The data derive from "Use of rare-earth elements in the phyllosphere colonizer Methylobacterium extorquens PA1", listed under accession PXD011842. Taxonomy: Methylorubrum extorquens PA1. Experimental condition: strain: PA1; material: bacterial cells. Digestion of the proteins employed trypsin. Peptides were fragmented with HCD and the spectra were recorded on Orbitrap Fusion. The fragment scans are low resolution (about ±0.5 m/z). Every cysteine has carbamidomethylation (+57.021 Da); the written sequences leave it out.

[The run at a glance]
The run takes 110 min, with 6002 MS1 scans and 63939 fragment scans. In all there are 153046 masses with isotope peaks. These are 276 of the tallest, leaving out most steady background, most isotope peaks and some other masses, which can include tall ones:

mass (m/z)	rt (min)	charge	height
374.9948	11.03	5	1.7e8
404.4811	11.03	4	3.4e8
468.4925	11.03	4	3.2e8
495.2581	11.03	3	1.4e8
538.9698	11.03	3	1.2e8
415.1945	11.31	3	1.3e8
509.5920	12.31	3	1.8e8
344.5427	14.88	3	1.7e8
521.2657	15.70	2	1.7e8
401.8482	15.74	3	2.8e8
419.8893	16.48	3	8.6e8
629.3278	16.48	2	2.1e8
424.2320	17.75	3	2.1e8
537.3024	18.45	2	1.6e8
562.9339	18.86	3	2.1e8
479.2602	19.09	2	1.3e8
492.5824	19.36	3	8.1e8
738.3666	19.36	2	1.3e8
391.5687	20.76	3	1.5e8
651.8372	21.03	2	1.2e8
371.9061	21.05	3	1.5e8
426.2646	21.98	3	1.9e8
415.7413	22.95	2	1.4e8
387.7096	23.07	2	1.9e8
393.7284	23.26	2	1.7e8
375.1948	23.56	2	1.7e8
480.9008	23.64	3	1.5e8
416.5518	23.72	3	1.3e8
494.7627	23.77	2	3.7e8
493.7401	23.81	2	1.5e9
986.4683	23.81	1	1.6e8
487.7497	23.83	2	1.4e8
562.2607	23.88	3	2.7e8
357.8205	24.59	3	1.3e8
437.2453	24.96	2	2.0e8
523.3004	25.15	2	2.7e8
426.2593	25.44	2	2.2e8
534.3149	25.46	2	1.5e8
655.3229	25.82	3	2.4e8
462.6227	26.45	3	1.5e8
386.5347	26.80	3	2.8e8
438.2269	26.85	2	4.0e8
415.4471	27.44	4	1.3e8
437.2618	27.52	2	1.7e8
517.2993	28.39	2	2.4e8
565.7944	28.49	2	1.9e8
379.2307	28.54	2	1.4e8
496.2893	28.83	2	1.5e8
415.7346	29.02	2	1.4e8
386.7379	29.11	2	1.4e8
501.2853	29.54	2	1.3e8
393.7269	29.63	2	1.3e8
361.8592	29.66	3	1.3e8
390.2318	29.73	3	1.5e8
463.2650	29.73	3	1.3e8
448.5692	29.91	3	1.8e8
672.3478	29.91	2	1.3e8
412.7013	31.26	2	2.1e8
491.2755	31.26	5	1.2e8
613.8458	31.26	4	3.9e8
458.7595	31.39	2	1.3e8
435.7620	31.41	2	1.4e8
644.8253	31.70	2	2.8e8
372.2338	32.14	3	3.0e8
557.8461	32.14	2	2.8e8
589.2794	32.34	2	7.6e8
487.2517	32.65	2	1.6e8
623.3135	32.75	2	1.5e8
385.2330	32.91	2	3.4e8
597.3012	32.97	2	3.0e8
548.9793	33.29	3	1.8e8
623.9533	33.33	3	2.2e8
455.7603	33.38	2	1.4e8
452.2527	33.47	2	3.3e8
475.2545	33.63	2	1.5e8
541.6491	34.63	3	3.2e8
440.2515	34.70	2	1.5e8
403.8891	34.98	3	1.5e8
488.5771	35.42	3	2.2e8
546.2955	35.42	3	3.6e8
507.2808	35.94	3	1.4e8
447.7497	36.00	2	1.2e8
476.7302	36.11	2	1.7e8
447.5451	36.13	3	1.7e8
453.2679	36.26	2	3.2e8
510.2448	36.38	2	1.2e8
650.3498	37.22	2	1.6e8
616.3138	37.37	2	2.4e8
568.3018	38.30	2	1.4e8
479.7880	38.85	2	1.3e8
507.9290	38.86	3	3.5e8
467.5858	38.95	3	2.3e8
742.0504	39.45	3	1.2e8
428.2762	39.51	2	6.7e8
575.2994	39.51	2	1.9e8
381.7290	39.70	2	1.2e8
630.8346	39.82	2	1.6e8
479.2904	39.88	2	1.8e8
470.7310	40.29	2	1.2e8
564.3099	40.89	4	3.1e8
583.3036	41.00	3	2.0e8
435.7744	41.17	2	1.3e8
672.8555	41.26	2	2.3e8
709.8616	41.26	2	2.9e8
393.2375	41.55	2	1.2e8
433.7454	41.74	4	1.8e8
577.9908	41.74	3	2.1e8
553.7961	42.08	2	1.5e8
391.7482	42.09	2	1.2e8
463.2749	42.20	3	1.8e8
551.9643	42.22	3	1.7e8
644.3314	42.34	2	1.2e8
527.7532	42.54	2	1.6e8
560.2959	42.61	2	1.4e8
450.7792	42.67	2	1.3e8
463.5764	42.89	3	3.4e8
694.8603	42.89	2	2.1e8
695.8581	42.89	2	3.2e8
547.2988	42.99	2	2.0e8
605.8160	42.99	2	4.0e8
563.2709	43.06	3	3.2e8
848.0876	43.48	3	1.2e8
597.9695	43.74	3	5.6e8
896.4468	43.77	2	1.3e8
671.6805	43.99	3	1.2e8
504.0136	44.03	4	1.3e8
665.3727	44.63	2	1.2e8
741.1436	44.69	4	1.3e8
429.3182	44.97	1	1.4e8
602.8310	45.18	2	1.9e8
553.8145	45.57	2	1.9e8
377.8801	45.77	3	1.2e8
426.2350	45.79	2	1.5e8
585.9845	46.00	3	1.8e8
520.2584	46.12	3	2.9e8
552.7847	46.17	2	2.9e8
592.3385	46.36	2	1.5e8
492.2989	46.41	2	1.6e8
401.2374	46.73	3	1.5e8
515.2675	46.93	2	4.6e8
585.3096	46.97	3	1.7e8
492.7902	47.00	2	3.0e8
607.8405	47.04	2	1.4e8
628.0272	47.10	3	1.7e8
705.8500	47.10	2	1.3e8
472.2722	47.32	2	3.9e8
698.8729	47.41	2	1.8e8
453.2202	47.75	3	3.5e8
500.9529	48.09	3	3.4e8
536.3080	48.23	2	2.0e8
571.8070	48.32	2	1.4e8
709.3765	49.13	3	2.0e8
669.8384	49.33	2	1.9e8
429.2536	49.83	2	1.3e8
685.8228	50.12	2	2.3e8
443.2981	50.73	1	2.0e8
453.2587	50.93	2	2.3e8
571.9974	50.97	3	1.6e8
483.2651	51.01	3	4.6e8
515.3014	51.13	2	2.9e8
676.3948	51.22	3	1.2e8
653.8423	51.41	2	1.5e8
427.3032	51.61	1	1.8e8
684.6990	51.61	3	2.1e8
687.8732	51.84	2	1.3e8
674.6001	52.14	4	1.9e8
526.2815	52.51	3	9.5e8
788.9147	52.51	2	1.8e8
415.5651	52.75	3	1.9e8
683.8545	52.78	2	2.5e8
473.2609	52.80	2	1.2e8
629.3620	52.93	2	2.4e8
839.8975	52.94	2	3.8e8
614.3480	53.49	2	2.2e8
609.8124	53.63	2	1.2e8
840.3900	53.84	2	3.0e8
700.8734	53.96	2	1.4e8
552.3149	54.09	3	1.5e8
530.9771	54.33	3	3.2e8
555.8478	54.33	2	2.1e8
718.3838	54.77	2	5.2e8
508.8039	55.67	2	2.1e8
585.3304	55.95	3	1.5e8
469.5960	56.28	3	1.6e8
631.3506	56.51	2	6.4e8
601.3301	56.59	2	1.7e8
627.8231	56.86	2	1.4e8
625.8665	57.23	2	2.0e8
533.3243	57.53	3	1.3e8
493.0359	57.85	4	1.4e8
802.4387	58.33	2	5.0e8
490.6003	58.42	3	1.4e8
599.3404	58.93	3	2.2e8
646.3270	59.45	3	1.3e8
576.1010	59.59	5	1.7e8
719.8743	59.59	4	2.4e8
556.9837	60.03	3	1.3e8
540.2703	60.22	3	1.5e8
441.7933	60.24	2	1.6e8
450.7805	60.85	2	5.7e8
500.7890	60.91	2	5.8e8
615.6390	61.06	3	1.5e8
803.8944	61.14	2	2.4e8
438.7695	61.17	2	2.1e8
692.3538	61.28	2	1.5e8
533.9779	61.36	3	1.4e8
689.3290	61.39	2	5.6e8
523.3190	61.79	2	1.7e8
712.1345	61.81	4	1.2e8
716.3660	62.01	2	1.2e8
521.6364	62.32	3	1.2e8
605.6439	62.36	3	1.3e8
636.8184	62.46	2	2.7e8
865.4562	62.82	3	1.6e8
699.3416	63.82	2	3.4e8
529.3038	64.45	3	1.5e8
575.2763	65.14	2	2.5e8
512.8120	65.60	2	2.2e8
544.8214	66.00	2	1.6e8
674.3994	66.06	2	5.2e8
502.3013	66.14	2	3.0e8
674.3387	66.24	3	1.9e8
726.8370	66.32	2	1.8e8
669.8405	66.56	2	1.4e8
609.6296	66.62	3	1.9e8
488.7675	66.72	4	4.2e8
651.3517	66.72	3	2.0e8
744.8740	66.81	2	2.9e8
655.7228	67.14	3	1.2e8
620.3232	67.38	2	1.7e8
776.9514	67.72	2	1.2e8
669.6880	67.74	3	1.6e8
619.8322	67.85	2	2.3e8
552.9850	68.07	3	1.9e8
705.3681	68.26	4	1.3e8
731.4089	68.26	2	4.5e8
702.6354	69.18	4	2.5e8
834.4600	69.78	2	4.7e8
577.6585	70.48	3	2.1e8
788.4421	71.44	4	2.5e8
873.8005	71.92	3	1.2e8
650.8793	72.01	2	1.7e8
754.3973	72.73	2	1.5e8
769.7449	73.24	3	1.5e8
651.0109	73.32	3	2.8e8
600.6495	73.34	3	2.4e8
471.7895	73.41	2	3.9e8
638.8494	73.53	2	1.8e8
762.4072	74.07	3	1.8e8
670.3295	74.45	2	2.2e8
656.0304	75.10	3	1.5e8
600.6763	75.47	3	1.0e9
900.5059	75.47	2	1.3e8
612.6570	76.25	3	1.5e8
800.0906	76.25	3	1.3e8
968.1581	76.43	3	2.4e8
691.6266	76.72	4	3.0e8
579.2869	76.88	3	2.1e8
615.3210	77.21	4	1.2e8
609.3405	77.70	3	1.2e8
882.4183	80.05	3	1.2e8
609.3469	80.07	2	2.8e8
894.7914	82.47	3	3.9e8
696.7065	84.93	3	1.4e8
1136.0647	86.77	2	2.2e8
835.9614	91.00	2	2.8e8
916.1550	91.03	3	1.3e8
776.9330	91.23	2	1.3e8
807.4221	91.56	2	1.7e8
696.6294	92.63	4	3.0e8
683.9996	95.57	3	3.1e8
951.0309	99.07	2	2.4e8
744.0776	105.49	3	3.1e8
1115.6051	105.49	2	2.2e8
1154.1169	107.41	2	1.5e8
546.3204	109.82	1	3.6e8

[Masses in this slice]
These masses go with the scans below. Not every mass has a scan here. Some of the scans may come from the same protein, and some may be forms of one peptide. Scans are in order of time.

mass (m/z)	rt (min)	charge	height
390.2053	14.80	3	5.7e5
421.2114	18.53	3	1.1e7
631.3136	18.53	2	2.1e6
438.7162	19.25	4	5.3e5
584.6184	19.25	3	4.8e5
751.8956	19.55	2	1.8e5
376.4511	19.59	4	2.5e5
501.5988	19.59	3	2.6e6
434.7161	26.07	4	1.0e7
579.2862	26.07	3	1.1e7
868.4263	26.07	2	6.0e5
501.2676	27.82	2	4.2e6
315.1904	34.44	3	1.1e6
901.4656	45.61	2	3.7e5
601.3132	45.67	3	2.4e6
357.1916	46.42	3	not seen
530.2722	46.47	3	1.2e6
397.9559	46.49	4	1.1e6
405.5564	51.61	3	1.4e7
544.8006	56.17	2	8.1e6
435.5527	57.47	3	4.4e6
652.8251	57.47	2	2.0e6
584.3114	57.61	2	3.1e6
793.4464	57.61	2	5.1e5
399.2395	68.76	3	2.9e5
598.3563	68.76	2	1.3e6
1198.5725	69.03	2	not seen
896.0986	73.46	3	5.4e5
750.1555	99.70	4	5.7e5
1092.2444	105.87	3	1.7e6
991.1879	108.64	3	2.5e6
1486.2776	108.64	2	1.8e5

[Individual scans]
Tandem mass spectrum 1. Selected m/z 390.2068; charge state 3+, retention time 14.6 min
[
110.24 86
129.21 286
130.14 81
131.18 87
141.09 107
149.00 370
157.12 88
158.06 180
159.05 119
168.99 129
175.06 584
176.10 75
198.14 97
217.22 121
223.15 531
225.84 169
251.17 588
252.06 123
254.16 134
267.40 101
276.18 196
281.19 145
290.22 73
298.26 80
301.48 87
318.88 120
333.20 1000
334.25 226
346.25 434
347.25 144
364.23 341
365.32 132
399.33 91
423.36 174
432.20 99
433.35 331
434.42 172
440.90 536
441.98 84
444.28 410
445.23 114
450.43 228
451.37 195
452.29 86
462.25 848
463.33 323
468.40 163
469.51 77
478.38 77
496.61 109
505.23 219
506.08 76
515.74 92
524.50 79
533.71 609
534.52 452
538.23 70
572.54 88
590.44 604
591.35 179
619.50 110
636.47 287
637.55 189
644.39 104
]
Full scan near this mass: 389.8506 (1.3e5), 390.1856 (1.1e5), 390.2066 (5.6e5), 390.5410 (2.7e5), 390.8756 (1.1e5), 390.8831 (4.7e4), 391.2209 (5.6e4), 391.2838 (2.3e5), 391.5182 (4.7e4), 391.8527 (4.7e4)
Match: HILSQGAEGTR
Chance of being right: 0.99
Close rivals: none
Protein: Glycosyltransferase family 4 protein (KEC54_25900, A0AAX3WGJ3, Methylorubrum extorquens)
Ion assignments:
y1-H2O: 157.12
y1: 175.06
a2: 223.15
b2: 251.17
y5++: 267.40
y2: 276.18
b5++: 290.22
b6++: 318.88
y3: 333.20
b3: 364.23
y4: 462.25
y4 isotope: 463.33
y6: 590.44
y6 isotope: 591.35
b6: 636.47

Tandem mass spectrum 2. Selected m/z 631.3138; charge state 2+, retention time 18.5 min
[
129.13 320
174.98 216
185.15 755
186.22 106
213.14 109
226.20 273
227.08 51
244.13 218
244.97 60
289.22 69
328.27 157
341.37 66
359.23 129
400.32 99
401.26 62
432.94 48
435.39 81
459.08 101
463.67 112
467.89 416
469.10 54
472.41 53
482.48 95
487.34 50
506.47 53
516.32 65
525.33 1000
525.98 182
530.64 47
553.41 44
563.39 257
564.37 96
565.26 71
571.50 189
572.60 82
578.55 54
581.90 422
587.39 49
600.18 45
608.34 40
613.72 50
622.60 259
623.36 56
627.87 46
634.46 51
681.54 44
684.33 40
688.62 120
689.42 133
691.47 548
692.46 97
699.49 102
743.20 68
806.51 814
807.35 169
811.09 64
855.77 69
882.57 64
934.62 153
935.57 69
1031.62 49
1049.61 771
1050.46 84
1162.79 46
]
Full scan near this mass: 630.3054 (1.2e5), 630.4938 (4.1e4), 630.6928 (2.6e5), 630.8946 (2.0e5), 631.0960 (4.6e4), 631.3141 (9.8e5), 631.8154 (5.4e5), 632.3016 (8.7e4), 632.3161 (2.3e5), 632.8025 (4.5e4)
Match: VIDKDGAGAMER
Chance of being right: 0.99
Close rivals: none
Protein: Sulfate adenylyltransferase subunit 2 (cysD, A9W4X2, Methylorubrum extorquens)
Ion assignments:
a2: 185.15
b2: 213.14
b3: 328.27
y3: 435.39
y9-H2O++: 459.08
y9++: 467.89
y4: 506.47
y10-H2O++: 516.32
y10++: 525.33
b5-H2O: 553.41
y5: 563.39
y5 isotope: 564.37
b5: 571.50
b5 isotope: 572.60
y11++: 581.90
precursor-H2O++: 622.60
y6: 634.46
b7-H2O: 681.54
y7: 691.47
y7 isotope: 692.46
b7: 699.49
y8: 806.51
y8 isotope: 807.35
y9: 934.62
y9 isotope: 935.57
y10-H2O: 1031.62
y10: 1049.61
y10 isotope: 1050.46
y11: 1162.79

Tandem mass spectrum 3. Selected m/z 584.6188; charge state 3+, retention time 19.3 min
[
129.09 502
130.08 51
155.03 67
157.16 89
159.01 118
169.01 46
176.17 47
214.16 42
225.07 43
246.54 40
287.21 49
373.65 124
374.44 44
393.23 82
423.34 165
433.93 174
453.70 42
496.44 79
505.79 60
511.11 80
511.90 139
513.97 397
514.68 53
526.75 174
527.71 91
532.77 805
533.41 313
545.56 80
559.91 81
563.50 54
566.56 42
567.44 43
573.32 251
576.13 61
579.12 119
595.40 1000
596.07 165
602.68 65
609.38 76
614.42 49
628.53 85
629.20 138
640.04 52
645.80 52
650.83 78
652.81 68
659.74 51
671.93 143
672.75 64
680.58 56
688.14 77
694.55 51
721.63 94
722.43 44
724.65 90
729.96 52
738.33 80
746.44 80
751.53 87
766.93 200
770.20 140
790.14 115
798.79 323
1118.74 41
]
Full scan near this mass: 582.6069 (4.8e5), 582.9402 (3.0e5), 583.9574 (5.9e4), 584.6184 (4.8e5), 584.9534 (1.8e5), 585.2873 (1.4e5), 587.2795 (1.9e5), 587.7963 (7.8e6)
Match: GVGPVSHGSEVHTDVM[+15.9949]K
Chance of being right: 0.99
Close rivals: none
Protein: Sulfate adenylyltransferase subunit 2 (cysD, A9W4X2, Methylorubrum extorquens)
Ion assignments:
a2 or y1-H2O: 129.09
b2: 157.16
b3: 214.16
y6++ or y10+++: 373.65
y3: 393.23
y7++: 423.34
y14+++: 513.97
y15+++: 532.77
y10++: 559.91
y5: 609.38
y11++: 628.53
y12++: 671.93
b14++: 680.58
y13++: 721.63
b15++: 729.96
y6: 746.44
y14++: 770.20
y15++: 798.79

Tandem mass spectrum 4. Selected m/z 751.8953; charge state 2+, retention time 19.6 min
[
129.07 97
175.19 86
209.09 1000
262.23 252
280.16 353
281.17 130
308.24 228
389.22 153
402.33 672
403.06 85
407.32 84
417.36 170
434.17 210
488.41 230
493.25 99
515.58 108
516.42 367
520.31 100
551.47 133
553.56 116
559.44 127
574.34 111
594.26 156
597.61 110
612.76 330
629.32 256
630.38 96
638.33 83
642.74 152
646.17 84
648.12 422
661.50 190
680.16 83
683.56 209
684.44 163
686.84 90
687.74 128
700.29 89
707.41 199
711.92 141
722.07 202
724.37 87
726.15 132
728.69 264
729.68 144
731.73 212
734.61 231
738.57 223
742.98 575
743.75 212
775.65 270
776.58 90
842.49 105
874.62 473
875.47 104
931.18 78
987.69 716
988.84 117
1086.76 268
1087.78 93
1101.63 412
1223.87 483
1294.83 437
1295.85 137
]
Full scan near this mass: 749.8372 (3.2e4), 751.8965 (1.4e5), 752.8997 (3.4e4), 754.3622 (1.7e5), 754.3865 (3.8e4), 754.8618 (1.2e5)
Match: HAAHVLVNSGDVGAR
Chance of being right: 0.99
Close rivals: none
Protein: Glycosyltransferase family 4 protein (KEC54_25900, A0AAX3WGJ3, Methylorubrum extorquens)
Ion assignments:
y1: 175.19
b2: 209.09
b3-H2O: 262.23
b3: 280.16
a4: 389.22
y4: 402.33
b4: 417.36
a5: 488.41
b5: 516.42
y6: 574.34
y12++: 612.76
b6: 629.32
b6 isotope: 630.38
y13++: 648.12
y7: 661.50
y14++: 683.56
b7: 728.69
b7 isotope: 729.68
precursor-H2O++: 742.98
y8: 775.65
y8 isotope: 776.58
b8: 842.49
y9: 874.62
y9 isotope: 875.47
y10: 987.69
y10 isotope: 988.84
y11: 1086.76
y11 isotope: 1087.78
b11: 1101.63
y12: 1223.87
y13: 1294.83
y13 isotope: 1295.85

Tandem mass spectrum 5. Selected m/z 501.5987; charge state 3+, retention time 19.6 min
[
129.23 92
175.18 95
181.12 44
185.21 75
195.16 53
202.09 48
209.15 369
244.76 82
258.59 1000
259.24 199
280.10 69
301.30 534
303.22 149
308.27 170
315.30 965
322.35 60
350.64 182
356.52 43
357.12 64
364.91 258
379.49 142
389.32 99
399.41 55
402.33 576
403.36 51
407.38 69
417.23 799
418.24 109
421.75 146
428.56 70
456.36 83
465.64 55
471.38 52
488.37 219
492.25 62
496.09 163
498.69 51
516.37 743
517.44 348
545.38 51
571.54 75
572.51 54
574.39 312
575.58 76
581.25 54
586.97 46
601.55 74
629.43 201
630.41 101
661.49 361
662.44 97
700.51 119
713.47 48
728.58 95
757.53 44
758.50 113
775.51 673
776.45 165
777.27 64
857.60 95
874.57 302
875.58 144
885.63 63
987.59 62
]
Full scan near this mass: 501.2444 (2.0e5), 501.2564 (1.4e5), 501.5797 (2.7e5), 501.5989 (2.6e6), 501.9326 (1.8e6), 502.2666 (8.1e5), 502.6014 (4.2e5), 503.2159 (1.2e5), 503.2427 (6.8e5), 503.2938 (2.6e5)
The same neutral mass as scan 4, at another charge and at about the same time. Recurring here: scan 4's b7, y1, y4, y6, y7, y8, y9 and y10.
Match: HAAHVLVNSGDVGAR
Chance of being right: 0.99
Close rivals: none
Protein: Glycosyltransferase family 4 protein (KEC54_25900, A0AAX3WGJ3, Methylorubrum extorquens)
Ion assignments:
y1: 175.18
a2: 181.12
b2: 209.15
b5++: 258.59
b3: 280.10
y3: 303.22
b6++: 315.30
y7-H2O++: 322.35
b7++: 364.91
y8-H2O++: 379.49
a4: 389.32
y4: 402.33
y4 isotope: 403.36
b4: 417.23
b4 isotope: 418.24
b8++: 421.75
b9-H2O++ or y14+++: 456.36
a5: 488.37
precursor-H2O+++: 496.09
b5: 516.37
y6: 574.39
y6 isotope: 575.58
b6 or b13++: 629.43
y7: 661.49
y7 isotope: 662.44
b7: 728.58
y8: 775.51
y8 isotope: 776.45
y9: 874.57
y9 isotope: 875.58
y10: 987.59

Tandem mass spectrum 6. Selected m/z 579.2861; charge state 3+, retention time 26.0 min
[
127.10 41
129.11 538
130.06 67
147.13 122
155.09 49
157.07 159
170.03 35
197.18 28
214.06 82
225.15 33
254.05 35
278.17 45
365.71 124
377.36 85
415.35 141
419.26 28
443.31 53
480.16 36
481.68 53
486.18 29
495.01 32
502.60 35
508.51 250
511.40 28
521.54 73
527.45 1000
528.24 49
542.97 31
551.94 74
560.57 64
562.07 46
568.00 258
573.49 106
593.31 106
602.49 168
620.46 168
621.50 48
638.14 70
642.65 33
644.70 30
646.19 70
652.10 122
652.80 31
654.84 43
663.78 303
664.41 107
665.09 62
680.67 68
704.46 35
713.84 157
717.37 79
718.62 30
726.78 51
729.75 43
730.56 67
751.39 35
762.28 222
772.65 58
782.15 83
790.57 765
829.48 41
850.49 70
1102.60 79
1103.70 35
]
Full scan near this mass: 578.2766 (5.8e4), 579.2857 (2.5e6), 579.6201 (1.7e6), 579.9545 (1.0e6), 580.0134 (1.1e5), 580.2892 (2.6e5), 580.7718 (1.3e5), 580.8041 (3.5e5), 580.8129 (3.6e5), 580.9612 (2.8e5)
Against scan 3, this peptide measures about 16.00 Da lighter. Shared peaks include that scan's b2 and b3. Moved by the same mass, divided by the ion's charge: scan 3's y3 to 377.36, y5 to 593.31, y7++ to 415.35, y10++ to 551.94, y11++ to 620.46.
Match: GVGPVSHGSEVHTDVMK
Chance of being right: 0.99
Close rivals: none
Protein: Sulfate adenylyltransferase subunit 2 (cysD, A9W4X2, Methylorubrum extorquens)
Ion assignments:
a2 or y1-H2O: 129.11
y1: 147.13
b2: 157.07
b3: 214.06
y2: 278.17
y6++: 365.71
y3: 377.36
y7++: 415.35
y14+++: 508.51
y15+++: 527.45
y10++: 551.94
precursor-H2O+++: 573.49
y5: 593.31
y11++: 620.46
y12++: 663.78
y14++: 762.28
y15++: 790.57
y7: 829.48
y10: 1102.60
y10 isotope: 1103.70

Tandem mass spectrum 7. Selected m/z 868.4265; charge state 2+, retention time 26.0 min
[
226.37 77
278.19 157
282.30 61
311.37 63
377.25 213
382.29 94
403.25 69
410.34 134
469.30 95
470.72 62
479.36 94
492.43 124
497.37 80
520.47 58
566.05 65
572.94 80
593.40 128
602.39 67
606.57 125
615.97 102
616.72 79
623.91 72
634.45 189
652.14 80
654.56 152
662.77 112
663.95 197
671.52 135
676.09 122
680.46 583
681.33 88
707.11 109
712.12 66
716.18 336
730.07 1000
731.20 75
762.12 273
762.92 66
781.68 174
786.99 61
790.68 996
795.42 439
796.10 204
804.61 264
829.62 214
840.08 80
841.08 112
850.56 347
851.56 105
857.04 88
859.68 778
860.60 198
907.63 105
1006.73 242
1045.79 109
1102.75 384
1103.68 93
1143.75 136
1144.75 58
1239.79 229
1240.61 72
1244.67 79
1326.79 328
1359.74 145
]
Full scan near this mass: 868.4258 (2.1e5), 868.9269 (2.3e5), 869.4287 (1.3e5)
Same neutral mass as scan 6, in a different charge state and at about the same time. The peaks in common include scan 6's y2, y3, y5, y7, y10, y12++, y14++ and y15++.
Match: GVGPVSHGSEVHTDVMK
Chance of being right: 0.99
Close rivals: none
Protein: Sulfate adenylyltransferase subunit 2 (cysD, A9W4X2, Methylorubrum extorquens)
Ion assignments:
y2: 278.19
b4: 311.37
y3: 377.25
a5: 382.29
b5: 410.34
a6: 469.30
b6-H2O: 479.36
y4: 492.43
b6: 497.37
y5: 593.40
a7: 606.57
b7-H2O: 616.72
b7: 634.45
y12++: 663.95
b14++: 680.46
b15++: 730.07
y14++: 762.12
y15-H2O++: 781.68
y15++: 790.68
b16++: 795.42
y7: 829.62
y16++: 840.08
precursor-H2O++: 859.68
b10: 907.63
b11: 1006.73
y9: 1045.79
y10: 1102.75
y10 isotope: 1103.68
b12: 1143.75
b12 isotope: 1144.75
y11: 1239.79
y11 isotope: 1240.61
b13: 1244.67
y12: 1326.79
b14: 1359.74

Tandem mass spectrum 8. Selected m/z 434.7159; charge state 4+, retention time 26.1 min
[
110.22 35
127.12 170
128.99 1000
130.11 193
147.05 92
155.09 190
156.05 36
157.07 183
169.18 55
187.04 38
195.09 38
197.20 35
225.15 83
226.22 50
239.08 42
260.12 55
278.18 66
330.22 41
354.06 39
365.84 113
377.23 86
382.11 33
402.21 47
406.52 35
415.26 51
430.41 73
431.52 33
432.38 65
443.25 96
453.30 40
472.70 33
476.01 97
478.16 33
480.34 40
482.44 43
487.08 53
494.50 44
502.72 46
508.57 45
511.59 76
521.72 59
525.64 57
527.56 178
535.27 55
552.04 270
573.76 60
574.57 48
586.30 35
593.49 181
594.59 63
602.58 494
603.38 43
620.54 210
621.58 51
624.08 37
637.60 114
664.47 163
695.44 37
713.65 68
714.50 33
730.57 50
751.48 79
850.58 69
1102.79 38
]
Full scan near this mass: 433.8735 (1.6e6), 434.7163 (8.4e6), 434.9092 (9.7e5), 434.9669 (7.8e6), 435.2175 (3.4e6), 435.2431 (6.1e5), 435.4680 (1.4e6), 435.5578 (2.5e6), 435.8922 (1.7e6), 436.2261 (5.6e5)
The same neutral mass as scan 6, in a different charge state and at about the same time. The peaks in common include scan 6's y1, y2, y3, y5, y6++, y10++, y11++ and y15+++.
Match: GVGPVSHGSEVHTDVMK
Chance of being right: 0.99
Close rivals: none
Protein: Sulfate adenylyltransferase subunit 2 (cysD, A9W4X2, Methylorubrum extorquens)
Ion assignments:
Imm-H: 110.22
a2 or y1-H2O: 128.99
y1: 147.05
b2: 157.07
y2-H2O: 260.12
y2: 278.18
y6++: 365.84
y3: 377.23
y12+++: 443.25
y13+++: 476.01
y15+++: 527.56
y10++: 552.04
y5: 593.49
y5 isotope: 594.59
y11++: 620.54

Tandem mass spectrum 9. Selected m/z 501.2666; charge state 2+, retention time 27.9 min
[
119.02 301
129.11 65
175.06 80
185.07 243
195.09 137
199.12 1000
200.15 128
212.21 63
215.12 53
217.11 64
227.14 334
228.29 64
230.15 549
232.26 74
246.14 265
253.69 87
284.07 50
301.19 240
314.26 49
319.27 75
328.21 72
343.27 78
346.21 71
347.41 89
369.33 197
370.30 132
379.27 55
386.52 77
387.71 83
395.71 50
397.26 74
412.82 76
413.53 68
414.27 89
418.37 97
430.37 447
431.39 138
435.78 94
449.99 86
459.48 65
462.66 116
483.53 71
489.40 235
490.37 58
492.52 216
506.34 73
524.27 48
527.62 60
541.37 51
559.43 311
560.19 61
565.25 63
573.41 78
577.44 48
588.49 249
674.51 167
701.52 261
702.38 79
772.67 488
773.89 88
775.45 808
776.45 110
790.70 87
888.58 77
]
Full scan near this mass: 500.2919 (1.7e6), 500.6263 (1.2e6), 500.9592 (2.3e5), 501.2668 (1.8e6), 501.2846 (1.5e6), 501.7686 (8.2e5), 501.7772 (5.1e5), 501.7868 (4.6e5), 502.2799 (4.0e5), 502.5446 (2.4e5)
Match: LITDEPSAR
Chance of being right: 0.99
Close rivals: none
Protein: Ribosomal protein L11 methyltransferase (prmA, A0AAX3WGF6, Methylorubrum extorquens)
Ion assignments:
y1: 175.06
a2: 199.12
b2: 227.14
y2: 246.14
b3: 328.21
y4: 430.37
y4 isotope: 431.39
precursor-H2O++: 492.52
y5-H2O: 541.37
y5: 559.43
y6: 674.51
y7: 775.45
y7 isotope: 776.45
y8: 888.58

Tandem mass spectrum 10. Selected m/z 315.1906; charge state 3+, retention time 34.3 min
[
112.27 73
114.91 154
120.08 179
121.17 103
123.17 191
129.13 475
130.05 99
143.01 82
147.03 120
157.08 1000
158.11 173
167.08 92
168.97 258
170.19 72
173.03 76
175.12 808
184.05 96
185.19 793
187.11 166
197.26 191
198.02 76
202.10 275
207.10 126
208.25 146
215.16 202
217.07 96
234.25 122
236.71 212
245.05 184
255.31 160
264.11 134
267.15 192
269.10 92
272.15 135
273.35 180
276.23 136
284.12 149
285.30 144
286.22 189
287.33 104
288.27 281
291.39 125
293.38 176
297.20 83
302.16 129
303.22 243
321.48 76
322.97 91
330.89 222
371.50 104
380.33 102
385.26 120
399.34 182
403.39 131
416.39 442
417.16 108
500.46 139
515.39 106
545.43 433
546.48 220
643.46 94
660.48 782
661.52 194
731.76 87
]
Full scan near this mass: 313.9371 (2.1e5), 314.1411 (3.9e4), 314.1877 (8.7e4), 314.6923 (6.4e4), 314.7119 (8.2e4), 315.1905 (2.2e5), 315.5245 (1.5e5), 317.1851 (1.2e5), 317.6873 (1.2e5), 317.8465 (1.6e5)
Match: ALVDELKR
Chance of being right: 0.99
Close rivals: none
Protein: Ribosomal protein L11 methyltransferase (prmA, A0AAX3WGF6, Methylorubrum extorquens)
Ion assignments:
a2 or y1-H2O: 157.08
y1: 175.12
b2: 185.19
y4++: 273.35
y2: 303.22
b6++: 321.48
y5++: 330.89
y6++: 380.33
b7++: 385.26
b4: 399.34
y3: 416.39
y4: 545.43
y5: 660.48
y5 isotope: 661.52

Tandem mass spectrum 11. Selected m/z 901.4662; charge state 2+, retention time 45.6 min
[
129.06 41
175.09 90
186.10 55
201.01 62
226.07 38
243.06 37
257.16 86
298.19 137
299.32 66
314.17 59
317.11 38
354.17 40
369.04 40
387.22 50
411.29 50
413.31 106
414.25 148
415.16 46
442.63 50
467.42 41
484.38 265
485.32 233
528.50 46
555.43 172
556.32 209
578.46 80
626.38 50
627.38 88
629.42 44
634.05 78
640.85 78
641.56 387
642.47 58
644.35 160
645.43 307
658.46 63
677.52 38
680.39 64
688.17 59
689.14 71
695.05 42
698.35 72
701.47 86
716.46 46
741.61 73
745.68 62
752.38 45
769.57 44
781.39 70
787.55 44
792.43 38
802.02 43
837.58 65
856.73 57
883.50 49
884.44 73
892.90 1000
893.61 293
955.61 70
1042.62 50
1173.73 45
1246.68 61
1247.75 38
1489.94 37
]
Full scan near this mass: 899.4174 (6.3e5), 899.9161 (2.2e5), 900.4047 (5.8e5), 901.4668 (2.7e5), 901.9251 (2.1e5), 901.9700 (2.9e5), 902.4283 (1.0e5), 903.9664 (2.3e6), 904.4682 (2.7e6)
Match: QALDKYKYDVAFGGAR
Chance of being right: 0.99
Close rivals: none
Protein: Sulfate adenylyltransferase subunit 2 (cysD, A9W4X2, Methylorubrum extorquens)
Ion assignments:
y1: 175.09
b4-NH3: 411.29
a5: 528.50
b5: 556.32
y6: 578.46
y7: 677.52
y12++: 688.17
b6-H2O: 701.47
y13++: 745.68
y8: 792.43
y14++: 802.02
y15++: 837.58
precursor-H2O++: 892.90
y9: 955.61
y11: 1246.68
y11 isotope: 1247.75
y13: 1489.94

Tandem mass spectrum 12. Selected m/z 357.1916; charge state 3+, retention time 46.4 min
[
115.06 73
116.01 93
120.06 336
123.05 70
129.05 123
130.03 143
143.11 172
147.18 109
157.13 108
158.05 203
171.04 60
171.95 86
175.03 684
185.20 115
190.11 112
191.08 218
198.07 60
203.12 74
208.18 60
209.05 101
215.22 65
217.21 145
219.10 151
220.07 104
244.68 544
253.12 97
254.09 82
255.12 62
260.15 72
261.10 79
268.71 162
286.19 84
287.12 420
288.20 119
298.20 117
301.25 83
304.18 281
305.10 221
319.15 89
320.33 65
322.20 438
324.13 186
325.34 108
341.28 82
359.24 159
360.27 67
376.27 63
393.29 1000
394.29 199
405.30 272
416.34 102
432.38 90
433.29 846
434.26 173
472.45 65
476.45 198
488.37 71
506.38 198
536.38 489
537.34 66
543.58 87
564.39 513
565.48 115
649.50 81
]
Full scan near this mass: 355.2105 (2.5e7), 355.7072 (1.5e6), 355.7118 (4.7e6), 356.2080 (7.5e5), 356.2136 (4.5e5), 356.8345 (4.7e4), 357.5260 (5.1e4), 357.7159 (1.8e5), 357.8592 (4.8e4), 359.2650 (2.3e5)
Match: FREMIAFR
Chance of being right: 0.99
Close rivals: none
Protein: Sulfate adenylyltransferase subunit 2 (cysD, A9W4X2, Methylorubrum extorquens)
Ion assignments:
Imm-F: 120.06
y1-H2O: 157.13
y1: 175.03
b3++: 217.21
b2-H2O: 286.19
b2: 304.18
y5++: 319.15
y2: 322.20
y3-NH3: 376.27
y3: 393.29
y3 isotope: 394.29
a3: 405.30
b3: 433.29
b3 isotope: 434.26
y4: 506.38
b4: 564.39
b4 isotope: 565.48

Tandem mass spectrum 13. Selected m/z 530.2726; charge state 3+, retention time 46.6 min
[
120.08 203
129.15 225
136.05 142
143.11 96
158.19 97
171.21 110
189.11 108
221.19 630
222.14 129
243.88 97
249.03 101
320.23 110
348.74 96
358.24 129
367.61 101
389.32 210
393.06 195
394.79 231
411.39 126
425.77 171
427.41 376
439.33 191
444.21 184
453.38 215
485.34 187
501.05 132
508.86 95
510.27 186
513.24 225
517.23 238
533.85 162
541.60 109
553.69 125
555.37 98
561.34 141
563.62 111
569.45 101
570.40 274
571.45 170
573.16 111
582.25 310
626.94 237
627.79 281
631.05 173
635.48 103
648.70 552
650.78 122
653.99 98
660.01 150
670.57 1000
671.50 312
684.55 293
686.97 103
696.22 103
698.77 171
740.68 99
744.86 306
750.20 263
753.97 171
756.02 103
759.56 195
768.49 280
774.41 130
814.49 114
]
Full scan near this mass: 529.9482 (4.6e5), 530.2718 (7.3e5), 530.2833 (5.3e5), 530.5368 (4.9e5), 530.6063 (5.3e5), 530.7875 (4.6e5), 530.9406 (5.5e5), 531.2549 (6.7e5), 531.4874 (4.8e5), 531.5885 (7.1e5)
Match: QRAEPWHLYNFK
Chance of being right: 0.95
Close rivals: none
Protein: Sulfate adenylyltransferase subunit 2 (cysD, A9W4X2, Methylorubrum extorquens)
Ion assignments:
Imm-F: 120.08
y1-H2O: 129.15
Imm-Y: 136.05
y6++: 411.39
b7++: 453.38
b4: 485.34
b5: 582.25
b10++: 648.70
y5: 684.55
b6: 768.49

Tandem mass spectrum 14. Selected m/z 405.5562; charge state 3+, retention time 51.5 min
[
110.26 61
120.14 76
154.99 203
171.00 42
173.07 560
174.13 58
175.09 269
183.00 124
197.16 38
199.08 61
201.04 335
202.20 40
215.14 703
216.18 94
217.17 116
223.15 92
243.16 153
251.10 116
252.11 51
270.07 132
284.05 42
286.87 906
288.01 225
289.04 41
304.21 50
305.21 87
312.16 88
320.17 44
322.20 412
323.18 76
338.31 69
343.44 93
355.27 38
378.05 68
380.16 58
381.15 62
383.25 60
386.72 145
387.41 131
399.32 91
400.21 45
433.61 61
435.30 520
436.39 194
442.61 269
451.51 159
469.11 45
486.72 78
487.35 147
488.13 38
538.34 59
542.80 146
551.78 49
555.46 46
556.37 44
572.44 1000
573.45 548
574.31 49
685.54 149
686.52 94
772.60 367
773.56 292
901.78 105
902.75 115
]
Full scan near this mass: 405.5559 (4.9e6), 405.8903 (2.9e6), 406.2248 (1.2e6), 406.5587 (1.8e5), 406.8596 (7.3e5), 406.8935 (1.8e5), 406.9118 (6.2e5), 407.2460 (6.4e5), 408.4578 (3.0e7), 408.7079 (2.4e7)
Match: LEAESIHIFR
Chance of being right: 0.99
Close rivals: none
Protein: Sulfate adenylyltransferase subunit 2 (cysD, A9W4X2, Methylorubrum extorquens)
Ion assignments:
Imm-H: 110.26
Imm-F: 120.14
y1: 175.09
a2: 215.14
b2: 243.16
y4++: 286.87
y2-H2O: 304.21
y2-NH3: 305.21
y2: 322.20
y5++: 343.44
y6++: 386.72
y3: 435.30
y3 isotope: 436.39
y7++: 451.51
y8++: 486.72
y4: 572.44
y5: 685.54
y6: 772.60

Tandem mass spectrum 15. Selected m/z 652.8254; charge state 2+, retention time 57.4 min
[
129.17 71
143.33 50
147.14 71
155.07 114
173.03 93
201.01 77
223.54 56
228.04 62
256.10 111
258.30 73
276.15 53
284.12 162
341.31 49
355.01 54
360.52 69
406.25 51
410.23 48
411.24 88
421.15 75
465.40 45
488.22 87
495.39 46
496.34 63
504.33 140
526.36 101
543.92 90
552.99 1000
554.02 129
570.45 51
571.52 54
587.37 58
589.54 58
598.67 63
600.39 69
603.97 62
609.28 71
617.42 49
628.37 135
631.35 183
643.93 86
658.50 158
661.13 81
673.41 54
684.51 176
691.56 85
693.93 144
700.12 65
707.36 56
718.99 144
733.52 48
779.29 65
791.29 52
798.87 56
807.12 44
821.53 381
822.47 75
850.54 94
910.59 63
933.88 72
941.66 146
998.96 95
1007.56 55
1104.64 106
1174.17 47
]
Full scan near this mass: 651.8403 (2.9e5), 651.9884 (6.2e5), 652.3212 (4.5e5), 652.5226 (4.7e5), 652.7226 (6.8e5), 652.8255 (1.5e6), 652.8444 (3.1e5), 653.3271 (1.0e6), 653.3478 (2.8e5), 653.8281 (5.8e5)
Against scan 13, the neutral mass is about 284.16 Da lighter. Recurring here: scan 13's y5 and y6++. Shifted by that mass: that scan's b4 to 201.01 (b2 here).
Match: AEPWHLYNFK
Chance of being right: 0.98
Close rivals: none
Protein: Sulfate adenylyltransferase subunit 2 (cysD, A9W4X2, Methylorubrum extorquens)
Ion assignments:
y1-H2O: 129.17
y1: 147.14
a2: 173.03
b2: 201.01
y2-H2O: 276.15
y6++: 411.24
y7++: 504.33
y8++: 552.99
y4: 571.52
y9++: 617.42
precursor-H2O++: 643.93
y5: 684.51
y6: 821.53
y6 isotope: 822.47
y7: 1007.56
y8: 1104.64

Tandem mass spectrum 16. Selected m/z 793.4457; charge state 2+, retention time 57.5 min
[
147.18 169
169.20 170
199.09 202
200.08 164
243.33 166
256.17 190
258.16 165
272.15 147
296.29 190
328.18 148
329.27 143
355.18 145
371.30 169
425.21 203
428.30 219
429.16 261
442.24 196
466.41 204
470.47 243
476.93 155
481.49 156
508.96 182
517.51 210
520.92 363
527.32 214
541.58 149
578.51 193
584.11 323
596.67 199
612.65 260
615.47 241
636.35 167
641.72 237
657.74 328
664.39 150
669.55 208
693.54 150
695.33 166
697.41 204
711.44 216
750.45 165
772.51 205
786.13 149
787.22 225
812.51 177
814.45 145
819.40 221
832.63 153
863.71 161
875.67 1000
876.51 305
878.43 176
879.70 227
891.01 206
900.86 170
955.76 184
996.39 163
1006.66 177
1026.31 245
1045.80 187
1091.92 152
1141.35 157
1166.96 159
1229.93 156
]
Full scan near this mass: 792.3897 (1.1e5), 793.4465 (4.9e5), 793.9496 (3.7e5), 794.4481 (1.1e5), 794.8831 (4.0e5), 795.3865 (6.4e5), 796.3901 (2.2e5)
Match: VDAALAGLPAAVAPHGR
Chance of being right: 0.90
Close rivals: none
Protein: Glycosyltransferase family 4 protein (KEC54_25900, A0AAX3WGJ3, Methylorubrum extorquens)
Ion assignments:
a3: 258.16
y4: 466.41
b5: 470.47
b6: 541.58
y13++: 615.47
y6: 636.35
b8-H2O: 693.54
b8: 711.44
y9: 875.67
y9 isotope: 876.51
b10: 879.70
y11: 1045.80
y13: 1229.93

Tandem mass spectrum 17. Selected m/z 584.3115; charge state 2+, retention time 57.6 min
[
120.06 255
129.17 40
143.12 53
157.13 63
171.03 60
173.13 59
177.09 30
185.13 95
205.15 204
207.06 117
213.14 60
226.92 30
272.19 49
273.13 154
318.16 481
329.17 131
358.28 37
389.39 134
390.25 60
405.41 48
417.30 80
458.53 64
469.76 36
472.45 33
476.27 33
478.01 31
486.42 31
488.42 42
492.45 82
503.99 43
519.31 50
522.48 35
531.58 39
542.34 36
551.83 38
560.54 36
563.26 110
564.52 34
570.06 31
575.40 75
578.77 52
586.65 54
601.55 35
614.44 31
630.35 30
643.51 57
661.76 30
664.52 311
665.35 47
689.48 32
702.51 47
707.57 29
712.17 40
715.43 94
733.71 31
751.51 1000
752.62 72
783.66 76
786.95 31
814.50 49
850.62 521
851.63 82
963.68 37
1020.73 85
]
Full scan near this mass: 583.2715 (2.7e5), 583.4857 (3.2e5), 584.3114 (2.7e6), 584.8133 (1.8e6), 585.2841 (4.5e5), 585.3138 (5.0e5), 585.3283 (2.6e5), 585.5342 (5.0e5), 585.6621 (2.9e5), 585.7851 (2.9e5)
Match: FGLVSTAYGPR
Chance of being right: 0.99
Close rivals: none
Protein: Glycosyltransferase family 4 protein (KEC54_25900, A0AAX3WGJ3, Methylorubrum extorquens)
Ion assignments:
y1-H2O: 157.13
a2: 177.09
b2: 205.15
y2: 272.19
b3: 318.16
y3: 329.17
a4: 389.39
b4: 417.30
b5-H2O: 486.42
y4: 492.45
y5: 563.26
y6: 664.52
y6 isotope: 665.35
y7: 751.51
y7 isotope: 752.62
y8: 850.62
y8 isotope: 851.63
y9: 963.68
y10: 1020.73

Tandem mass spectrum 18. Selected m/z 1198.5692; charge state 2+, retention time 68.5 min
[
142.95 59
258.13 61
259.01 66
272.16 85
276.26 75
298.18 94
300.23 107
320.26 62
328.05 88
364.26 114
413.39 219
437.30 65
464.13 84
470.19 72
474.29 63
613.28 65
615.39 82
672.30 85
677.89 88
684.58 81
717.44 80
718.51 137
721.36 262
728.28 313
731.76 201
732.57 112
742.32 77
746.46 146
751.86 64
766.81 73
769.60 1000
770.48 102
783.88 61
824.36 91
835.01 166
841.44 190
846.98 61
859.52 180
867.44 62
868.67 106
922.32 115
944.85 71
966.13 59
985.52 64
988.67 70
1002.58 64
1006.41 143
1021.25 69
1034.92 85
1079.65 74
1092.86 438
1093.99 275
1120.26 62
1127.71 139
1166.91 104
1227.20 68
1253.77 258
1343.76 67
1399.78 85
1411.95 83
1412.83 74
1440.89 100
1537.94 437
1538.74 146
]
Match: AILDGEEMPPPGSAAPSEEELTR
Chance of being right: 0.90
Close rivals: none
Protein: DUF4194 domain-containing protein (KEC54_12225, A0AAX3WKV9, Methylorubrum extorquens)
Ion assignments:
y2-H2O: 258.13
y2: 276.26
b3: 298.18
b4: 413.39
b5: 470.19
y13++: 672.30
b7: 728.28
y15++: 769.60
y16++: 835.01
b8-H2O: 841.44
b8: 859.52
y13: 1343.76
y14: 1440.89
y15: 1537.94
y15 isotope: 1538.74

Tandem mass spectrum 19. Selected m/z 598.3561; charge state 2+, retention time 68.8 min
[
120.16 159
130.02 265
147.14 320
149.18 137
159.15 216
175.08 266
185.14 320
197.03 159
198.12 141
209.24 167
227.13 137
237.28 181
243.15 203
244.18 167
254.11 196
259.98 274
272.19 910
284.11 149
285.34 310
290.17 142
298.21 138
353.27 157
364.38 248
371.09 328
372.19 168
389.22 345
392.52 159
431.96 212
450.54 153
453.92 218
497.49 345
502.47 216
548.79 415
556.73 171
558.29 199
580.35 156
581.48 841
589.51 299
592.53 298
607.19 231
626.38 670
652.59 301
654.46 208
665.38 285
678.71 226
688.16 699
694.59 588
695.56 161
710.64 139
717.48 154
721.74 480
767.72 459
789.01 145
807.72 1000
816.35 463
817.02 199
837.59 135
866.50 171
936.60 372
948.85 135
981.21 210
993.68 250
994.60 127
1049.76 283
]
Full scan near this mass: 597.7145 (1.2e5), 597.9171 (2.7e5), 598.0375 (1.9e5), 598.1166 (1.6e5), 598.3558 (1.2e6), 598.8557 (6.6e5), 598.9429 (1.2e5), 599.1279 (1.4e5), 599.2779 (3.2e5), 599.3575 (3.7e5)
Match: DSSVLLHLALK
Chance of being right: 0.99
Close rivals: none
Protein: Sulfate adenylyltransferase subunit 2 (cysD, A9W4X2, Methylorubrum extorquens)
Ion assignments:
y1: 147.14
a2: 175.08
b2-H2O: 185.14
y2-NH3: 243.15
b3-H2O: 272.19
b3: 290.17
b4: 389.22
y8++: 453.92
y9++: 497.49
b5: 502.47
y5: 581.48
precursor-H2O++: 589.51
y6: 694.59
y6 isotope: 695.56
y7: 807.72
b9: 936.60
y9: 993.68
y9 isotope: 994.60
b10: 1049.76

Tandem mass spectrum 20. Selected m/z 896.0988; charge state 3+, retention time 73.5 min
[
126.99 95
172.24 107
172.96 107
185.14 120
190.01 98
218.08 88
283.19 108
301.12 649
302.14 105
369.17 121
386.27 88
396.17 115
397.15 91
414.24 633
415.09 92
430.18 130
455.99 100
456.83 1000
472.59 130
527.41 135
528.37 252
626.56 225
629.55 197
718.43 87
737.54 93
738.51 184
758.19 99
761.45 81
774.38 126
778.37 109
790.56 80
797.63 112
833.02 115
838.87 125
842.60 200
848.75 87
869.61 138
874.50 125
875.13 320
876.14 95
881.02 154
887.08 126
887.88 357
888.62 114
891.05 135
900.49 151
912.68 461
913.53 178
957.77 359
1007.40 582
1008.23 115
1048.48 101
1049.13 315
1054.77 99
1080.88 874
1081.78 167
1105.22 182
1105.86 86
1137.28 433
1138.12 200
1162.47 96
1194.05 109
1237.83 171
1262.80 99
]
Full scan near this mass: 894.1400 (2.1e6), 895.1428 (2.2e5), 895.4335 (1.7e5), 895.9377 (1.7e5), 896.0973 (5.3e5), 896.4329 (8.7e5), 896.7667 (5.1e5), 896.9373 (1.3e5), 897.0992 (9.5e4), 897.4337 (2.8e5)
Match: DGQLIM[+15.9949]VDDERFPLEPGETPQQR
Chance of being right: 0.99
Close rivals: none
Protein: Sulfate adenylyltransferase subunit 2 (cysD, A9W4X2, Methylorubrum extorquens)
Ion assignments:
b2: 172.96
b3-H2O: 283.19
b3: 301.12
a4: 386.27
b4: 414.24
b4 isotope: 415.09
y8++: 456.83
b5: 527.41
y4: 528.37
y11++: 626.56
y5: 629.55
b12++: 718.43
y13++: 778.37
y14++: 842.60
b15++: 887.88
y8: 912.68
y8 isotope: 913.53
y16++: 957.77
y17++: 1007.40
y18++: 1080.88
y19++: 1137.28
y20++: 1194.05

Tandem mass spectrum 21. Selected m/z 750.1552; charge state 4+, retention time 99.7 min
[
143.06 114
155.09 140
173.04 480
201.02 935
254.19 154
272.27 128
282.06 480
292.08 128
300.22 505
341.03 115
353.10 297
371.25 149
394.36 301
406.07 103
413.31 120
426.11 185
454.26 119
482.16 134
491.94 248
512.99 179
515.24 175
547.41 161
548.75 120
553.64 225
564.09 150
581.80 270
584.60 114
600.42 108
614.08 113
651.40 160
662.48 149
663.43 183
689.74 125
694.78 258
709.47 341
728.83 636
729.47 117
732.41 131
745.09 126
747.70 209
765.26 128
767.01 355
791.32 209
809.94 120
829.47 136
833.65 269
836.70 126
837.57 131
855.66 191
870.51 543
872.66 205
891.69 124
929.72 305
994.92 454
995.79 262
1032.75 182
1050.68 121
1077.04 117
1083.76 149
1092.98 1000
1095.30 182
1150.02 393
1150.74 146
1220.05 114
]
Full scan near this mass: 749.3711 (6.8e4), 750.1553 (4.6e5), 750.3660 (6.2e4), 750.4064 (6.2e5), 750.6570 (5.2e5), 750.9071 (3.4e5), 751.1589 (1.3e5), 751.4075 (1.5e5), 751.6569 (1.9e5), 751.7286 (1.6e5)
Match: EAVAEAENPVMLYSIGKDSSVLLHLALK
Chance of being right: 0.99
Close rivals: none
Protein: Sulfate adenylyltransferase subunit 2 (cysD, A9W4X2, Methylorubrum extorquens)
Ion assignments:
a2: 173.04
b2: 201.02
a3: 272.27
b3: 300.22
b4: 371.25
y8++: 454.26
y6: 694.78
b13++: 709.47
y14++: 747.70
y21+++: 767.01
y15++: 791.32
y16++: 872.66
y18++: 994.92
y20++: 1092.98
y21++: 1150.02

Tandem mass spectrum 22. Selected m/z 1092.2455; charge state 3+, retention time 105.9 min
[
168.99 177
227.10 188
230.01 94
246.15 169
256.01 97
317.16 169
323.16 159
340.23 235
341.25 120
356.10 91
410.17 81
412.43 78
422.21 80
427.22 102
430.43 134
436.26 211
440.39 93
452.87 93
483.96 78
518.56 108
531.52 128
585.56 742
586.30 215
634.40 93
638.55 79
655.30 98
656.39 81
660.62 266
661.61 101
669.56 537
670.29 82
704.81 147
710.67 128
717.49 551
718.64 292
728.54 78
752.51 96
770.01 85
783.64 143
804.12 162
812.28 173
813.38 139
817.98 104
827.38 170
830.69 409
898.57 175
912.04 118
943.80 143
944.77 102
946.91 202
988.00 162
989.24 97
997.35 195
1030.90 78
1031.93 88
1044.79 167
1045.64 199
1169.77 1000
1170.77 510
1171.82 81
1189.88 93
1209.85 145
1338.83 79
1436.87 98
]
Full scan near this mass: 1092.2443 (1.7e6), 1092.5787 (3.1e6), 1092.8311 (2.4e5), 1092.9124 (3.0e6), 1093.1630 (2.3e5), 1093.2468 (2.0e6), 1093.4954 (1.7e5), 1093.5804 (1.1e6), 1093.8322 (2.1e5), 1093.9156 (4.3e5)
Match: FRTLGCYPLTGAVESPAATLPEIIGETLAAR
Chance of being right: 0.99
Close rivals: none
Protein: Sulfate adenylyltransferase subunit 2 (cysD, A9W4X2, Methylorubrum extorquens)
Ion assignments:
y2: 246.15
y3: 317.16
y4-H2O: 412.43
y4: 430.43
b4: 518.56
y5: 531.52
y11++: 585.56
b12++: 669.56
y7: 717.49
y7 isotope: 718.64
b14++: 783.64
y16++: 812.28
b15-H2O++: 817.98
b15++: 827.38
y8: 830.69
b7: 898.57
y9: 943.80
y9 isotope: 944.77
b18++: 946.91
b19++: 997.35
b20-H2O++: 1044.79
y11: 1169.77
y11 isotope: 1170.77
b10: 1209.85
b13: 1436.87

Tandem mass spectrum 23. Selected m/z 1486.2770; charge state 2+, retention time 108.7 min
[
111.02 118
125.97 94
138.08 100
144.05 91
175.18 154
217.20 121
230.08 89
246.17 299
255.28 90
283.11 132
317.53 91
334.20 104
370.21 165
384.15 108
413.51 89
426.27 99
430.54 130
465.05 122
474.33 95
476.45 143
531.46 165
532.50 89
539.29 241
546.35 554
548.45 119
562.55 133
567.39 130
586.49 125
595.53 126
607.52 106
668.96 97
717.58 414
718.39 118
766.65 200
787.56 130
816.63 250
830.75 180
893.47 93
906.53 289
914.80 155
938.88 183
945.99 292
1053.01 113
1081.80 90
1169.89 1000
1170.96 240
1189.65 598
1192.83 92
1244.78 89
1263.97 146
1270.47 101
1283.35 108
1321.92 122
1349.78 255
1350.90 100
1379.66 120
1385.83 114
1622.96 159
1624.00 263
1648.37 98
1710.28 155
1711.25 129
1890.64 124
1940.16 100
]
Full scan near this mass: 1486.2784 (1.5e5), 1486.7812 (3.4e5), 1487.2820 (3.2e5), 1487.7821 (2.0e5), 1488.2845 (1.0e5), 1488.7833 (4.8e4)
Relative to scan 22, this peptide measures about 303.18 Da lighter. Shared peaks include scan 22's y2, y3, y4, y5, y7, y8 and y11. Shifted by that mass: scan 22's b7 to 595.53 (b5 here), b10 to 906.53 (b8 here).
Match: TLGCYPLTGAVESPAATLPEIIGETLAAR
Chance of being right: 0.99
Close rivals: none
Protein: Sulfate adenylyltransferase subunit 2 (cysD, A9W4X2, Methylorubrum extorquens)
Ion assignments:
y1: 175.18
y2: 246.17
y3: 317.53
y4: 430.54
y5: 531.46
a5: 567.39
b5: 595.53
y7: 717.58
y7 isotope: 718.39
b7-H2O: 787.56
y8: 830.75
b8: 906.53
y11: 1169.89
y11 isotope: 1170.96
y24++: 1189.65
b12-H2O: 1244.78
a13: 1321.92
b13: 1349.78
b13 isotope: 1350.90
y27++: 1379.66
y16: 1622.96
y17: 1710.28
y17 isotope: 1711.25

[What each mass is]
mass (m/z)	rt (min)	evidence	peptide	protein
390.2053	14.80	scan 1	HILSQGAEGTR	Glycosyltransferase family 4 protein (A0AAX3WGJ3)
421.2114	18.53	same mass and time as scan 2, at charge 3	VIDKDGAGAMER	cysD
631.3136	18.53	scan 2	VIDKDGAGAMER	cysD
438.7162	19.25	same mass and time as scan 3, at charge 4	GVGPVSHGSEVHTDVM[+15.9949]K	cysD
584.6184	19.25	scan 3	GVGPVSHGSEVHTDVM[+15.9949]K	cysD
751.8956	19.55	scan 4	HAAHVLVNSGDVGAR	Glycosyltransferase family 4 protein (A0AAX3WGJ3)
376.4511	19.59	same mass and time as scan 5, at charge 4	HAAHVLVNSGDVGAR	Glycosyltransferase family 4 protein (A0AAX3WGJ3)
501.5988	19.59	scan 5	HAAHVLVNSGDVGAR	Glycosyltransferase family 4 protein (A0AAX3WGJ3)
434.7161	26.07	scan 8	GVGPVSHGSEVHTDVMK	cysD
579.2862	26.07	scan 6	GVGPVSHGSEVHTDVMK	cysD
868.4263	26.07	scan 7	GVGPVSHGSEVHTDVMK	cysD
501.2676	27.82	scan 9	LITDEPSAR	prmA
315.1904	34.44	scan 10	ALVDELKR	prmA
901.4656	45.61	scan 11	QALDKYKYDVAFGGAR	cysD
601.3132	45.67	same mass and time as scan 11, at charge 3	QALDKYKYDVAFGGAR	cysD
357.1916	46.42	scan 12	FREMIAFR	cysD
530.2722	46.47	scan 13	QRAEPWHLYNFK	cysD
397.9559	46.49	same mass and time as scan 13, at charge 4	QRAEPWHLYNFK	cysD
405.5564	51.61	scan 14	LEAESIHIFR	cysD
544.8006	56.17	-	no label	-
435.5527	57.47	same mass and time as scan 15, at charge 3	AEPWHLYNFK	cysD
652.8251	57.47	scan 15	AEPWHLYNFK	cysD
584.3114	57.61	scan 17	FGLVSTAYGPR	Glycosyltransferase family 4 protein (A0AAX3WGJ3)
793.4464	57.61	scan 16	VDAALAGLPAAVAPHGR	Glycosyltransferase family 4 protein (A0AAX3WGJ3)
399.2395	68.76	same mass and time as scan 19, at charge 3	DSSVLLHLALK	cysD
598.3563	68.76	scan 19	DSSVLLHLALK	cysD
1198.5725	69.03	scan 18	AILDGEEMPPPGSAAPSEEELTR	DUF4194 domain-containing protein (A0AAX3WKV9)
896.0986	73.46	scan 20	DGQLIM[+15.9949]VDDERFPLEPGETPQQR	cysD
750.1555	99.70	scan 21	EAVAEAENPVMLYSIGKDSSVLLHLALK	cysD
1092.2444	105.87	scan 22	FRTLGCYPLTGAVESPAATLPEIIGETLAAR	cysD
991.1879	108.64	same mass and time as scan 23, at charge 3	TLGCYPLTGAVESPAATLPEIIGETLAAR	cysD
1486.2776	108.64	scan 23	TLGCYPLTGAVESPAATLPEIIGETLAAR	cysD

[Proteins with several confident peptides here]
- Scans 1, 4, 5, 16 and 17: 4 peptides of Glycosyltransferase family 4 protein (KEC54_25900, A0AAX3WGJ3, Methylorubrum extorquens). These scans cover residues 38-59, 202-216 and 431-447 of its 456 residues.
- Scans 2, 3, 6, 7, 8, 11, 12, 13, 14, 15, 19, 20, 21, 22 and 23: 12 peptides of Sulfate adenylyltransferase subunit 2 (cysD, A9W4X2, Methylorubrum extorquens). These scans cover residues 19-56, 76-83, 106-122, 128-143, 170-181, 227-249, 253-283 and 291-302 of its 309 residues.
- Scans 9 and 10: 2 peptides of Ribosomal protein L11 methyltransferase (prmA, A0AAX3WGF6, Methylorubrum extorquens). These scans cover residues 16-24 and 148-155 of its 305 residues.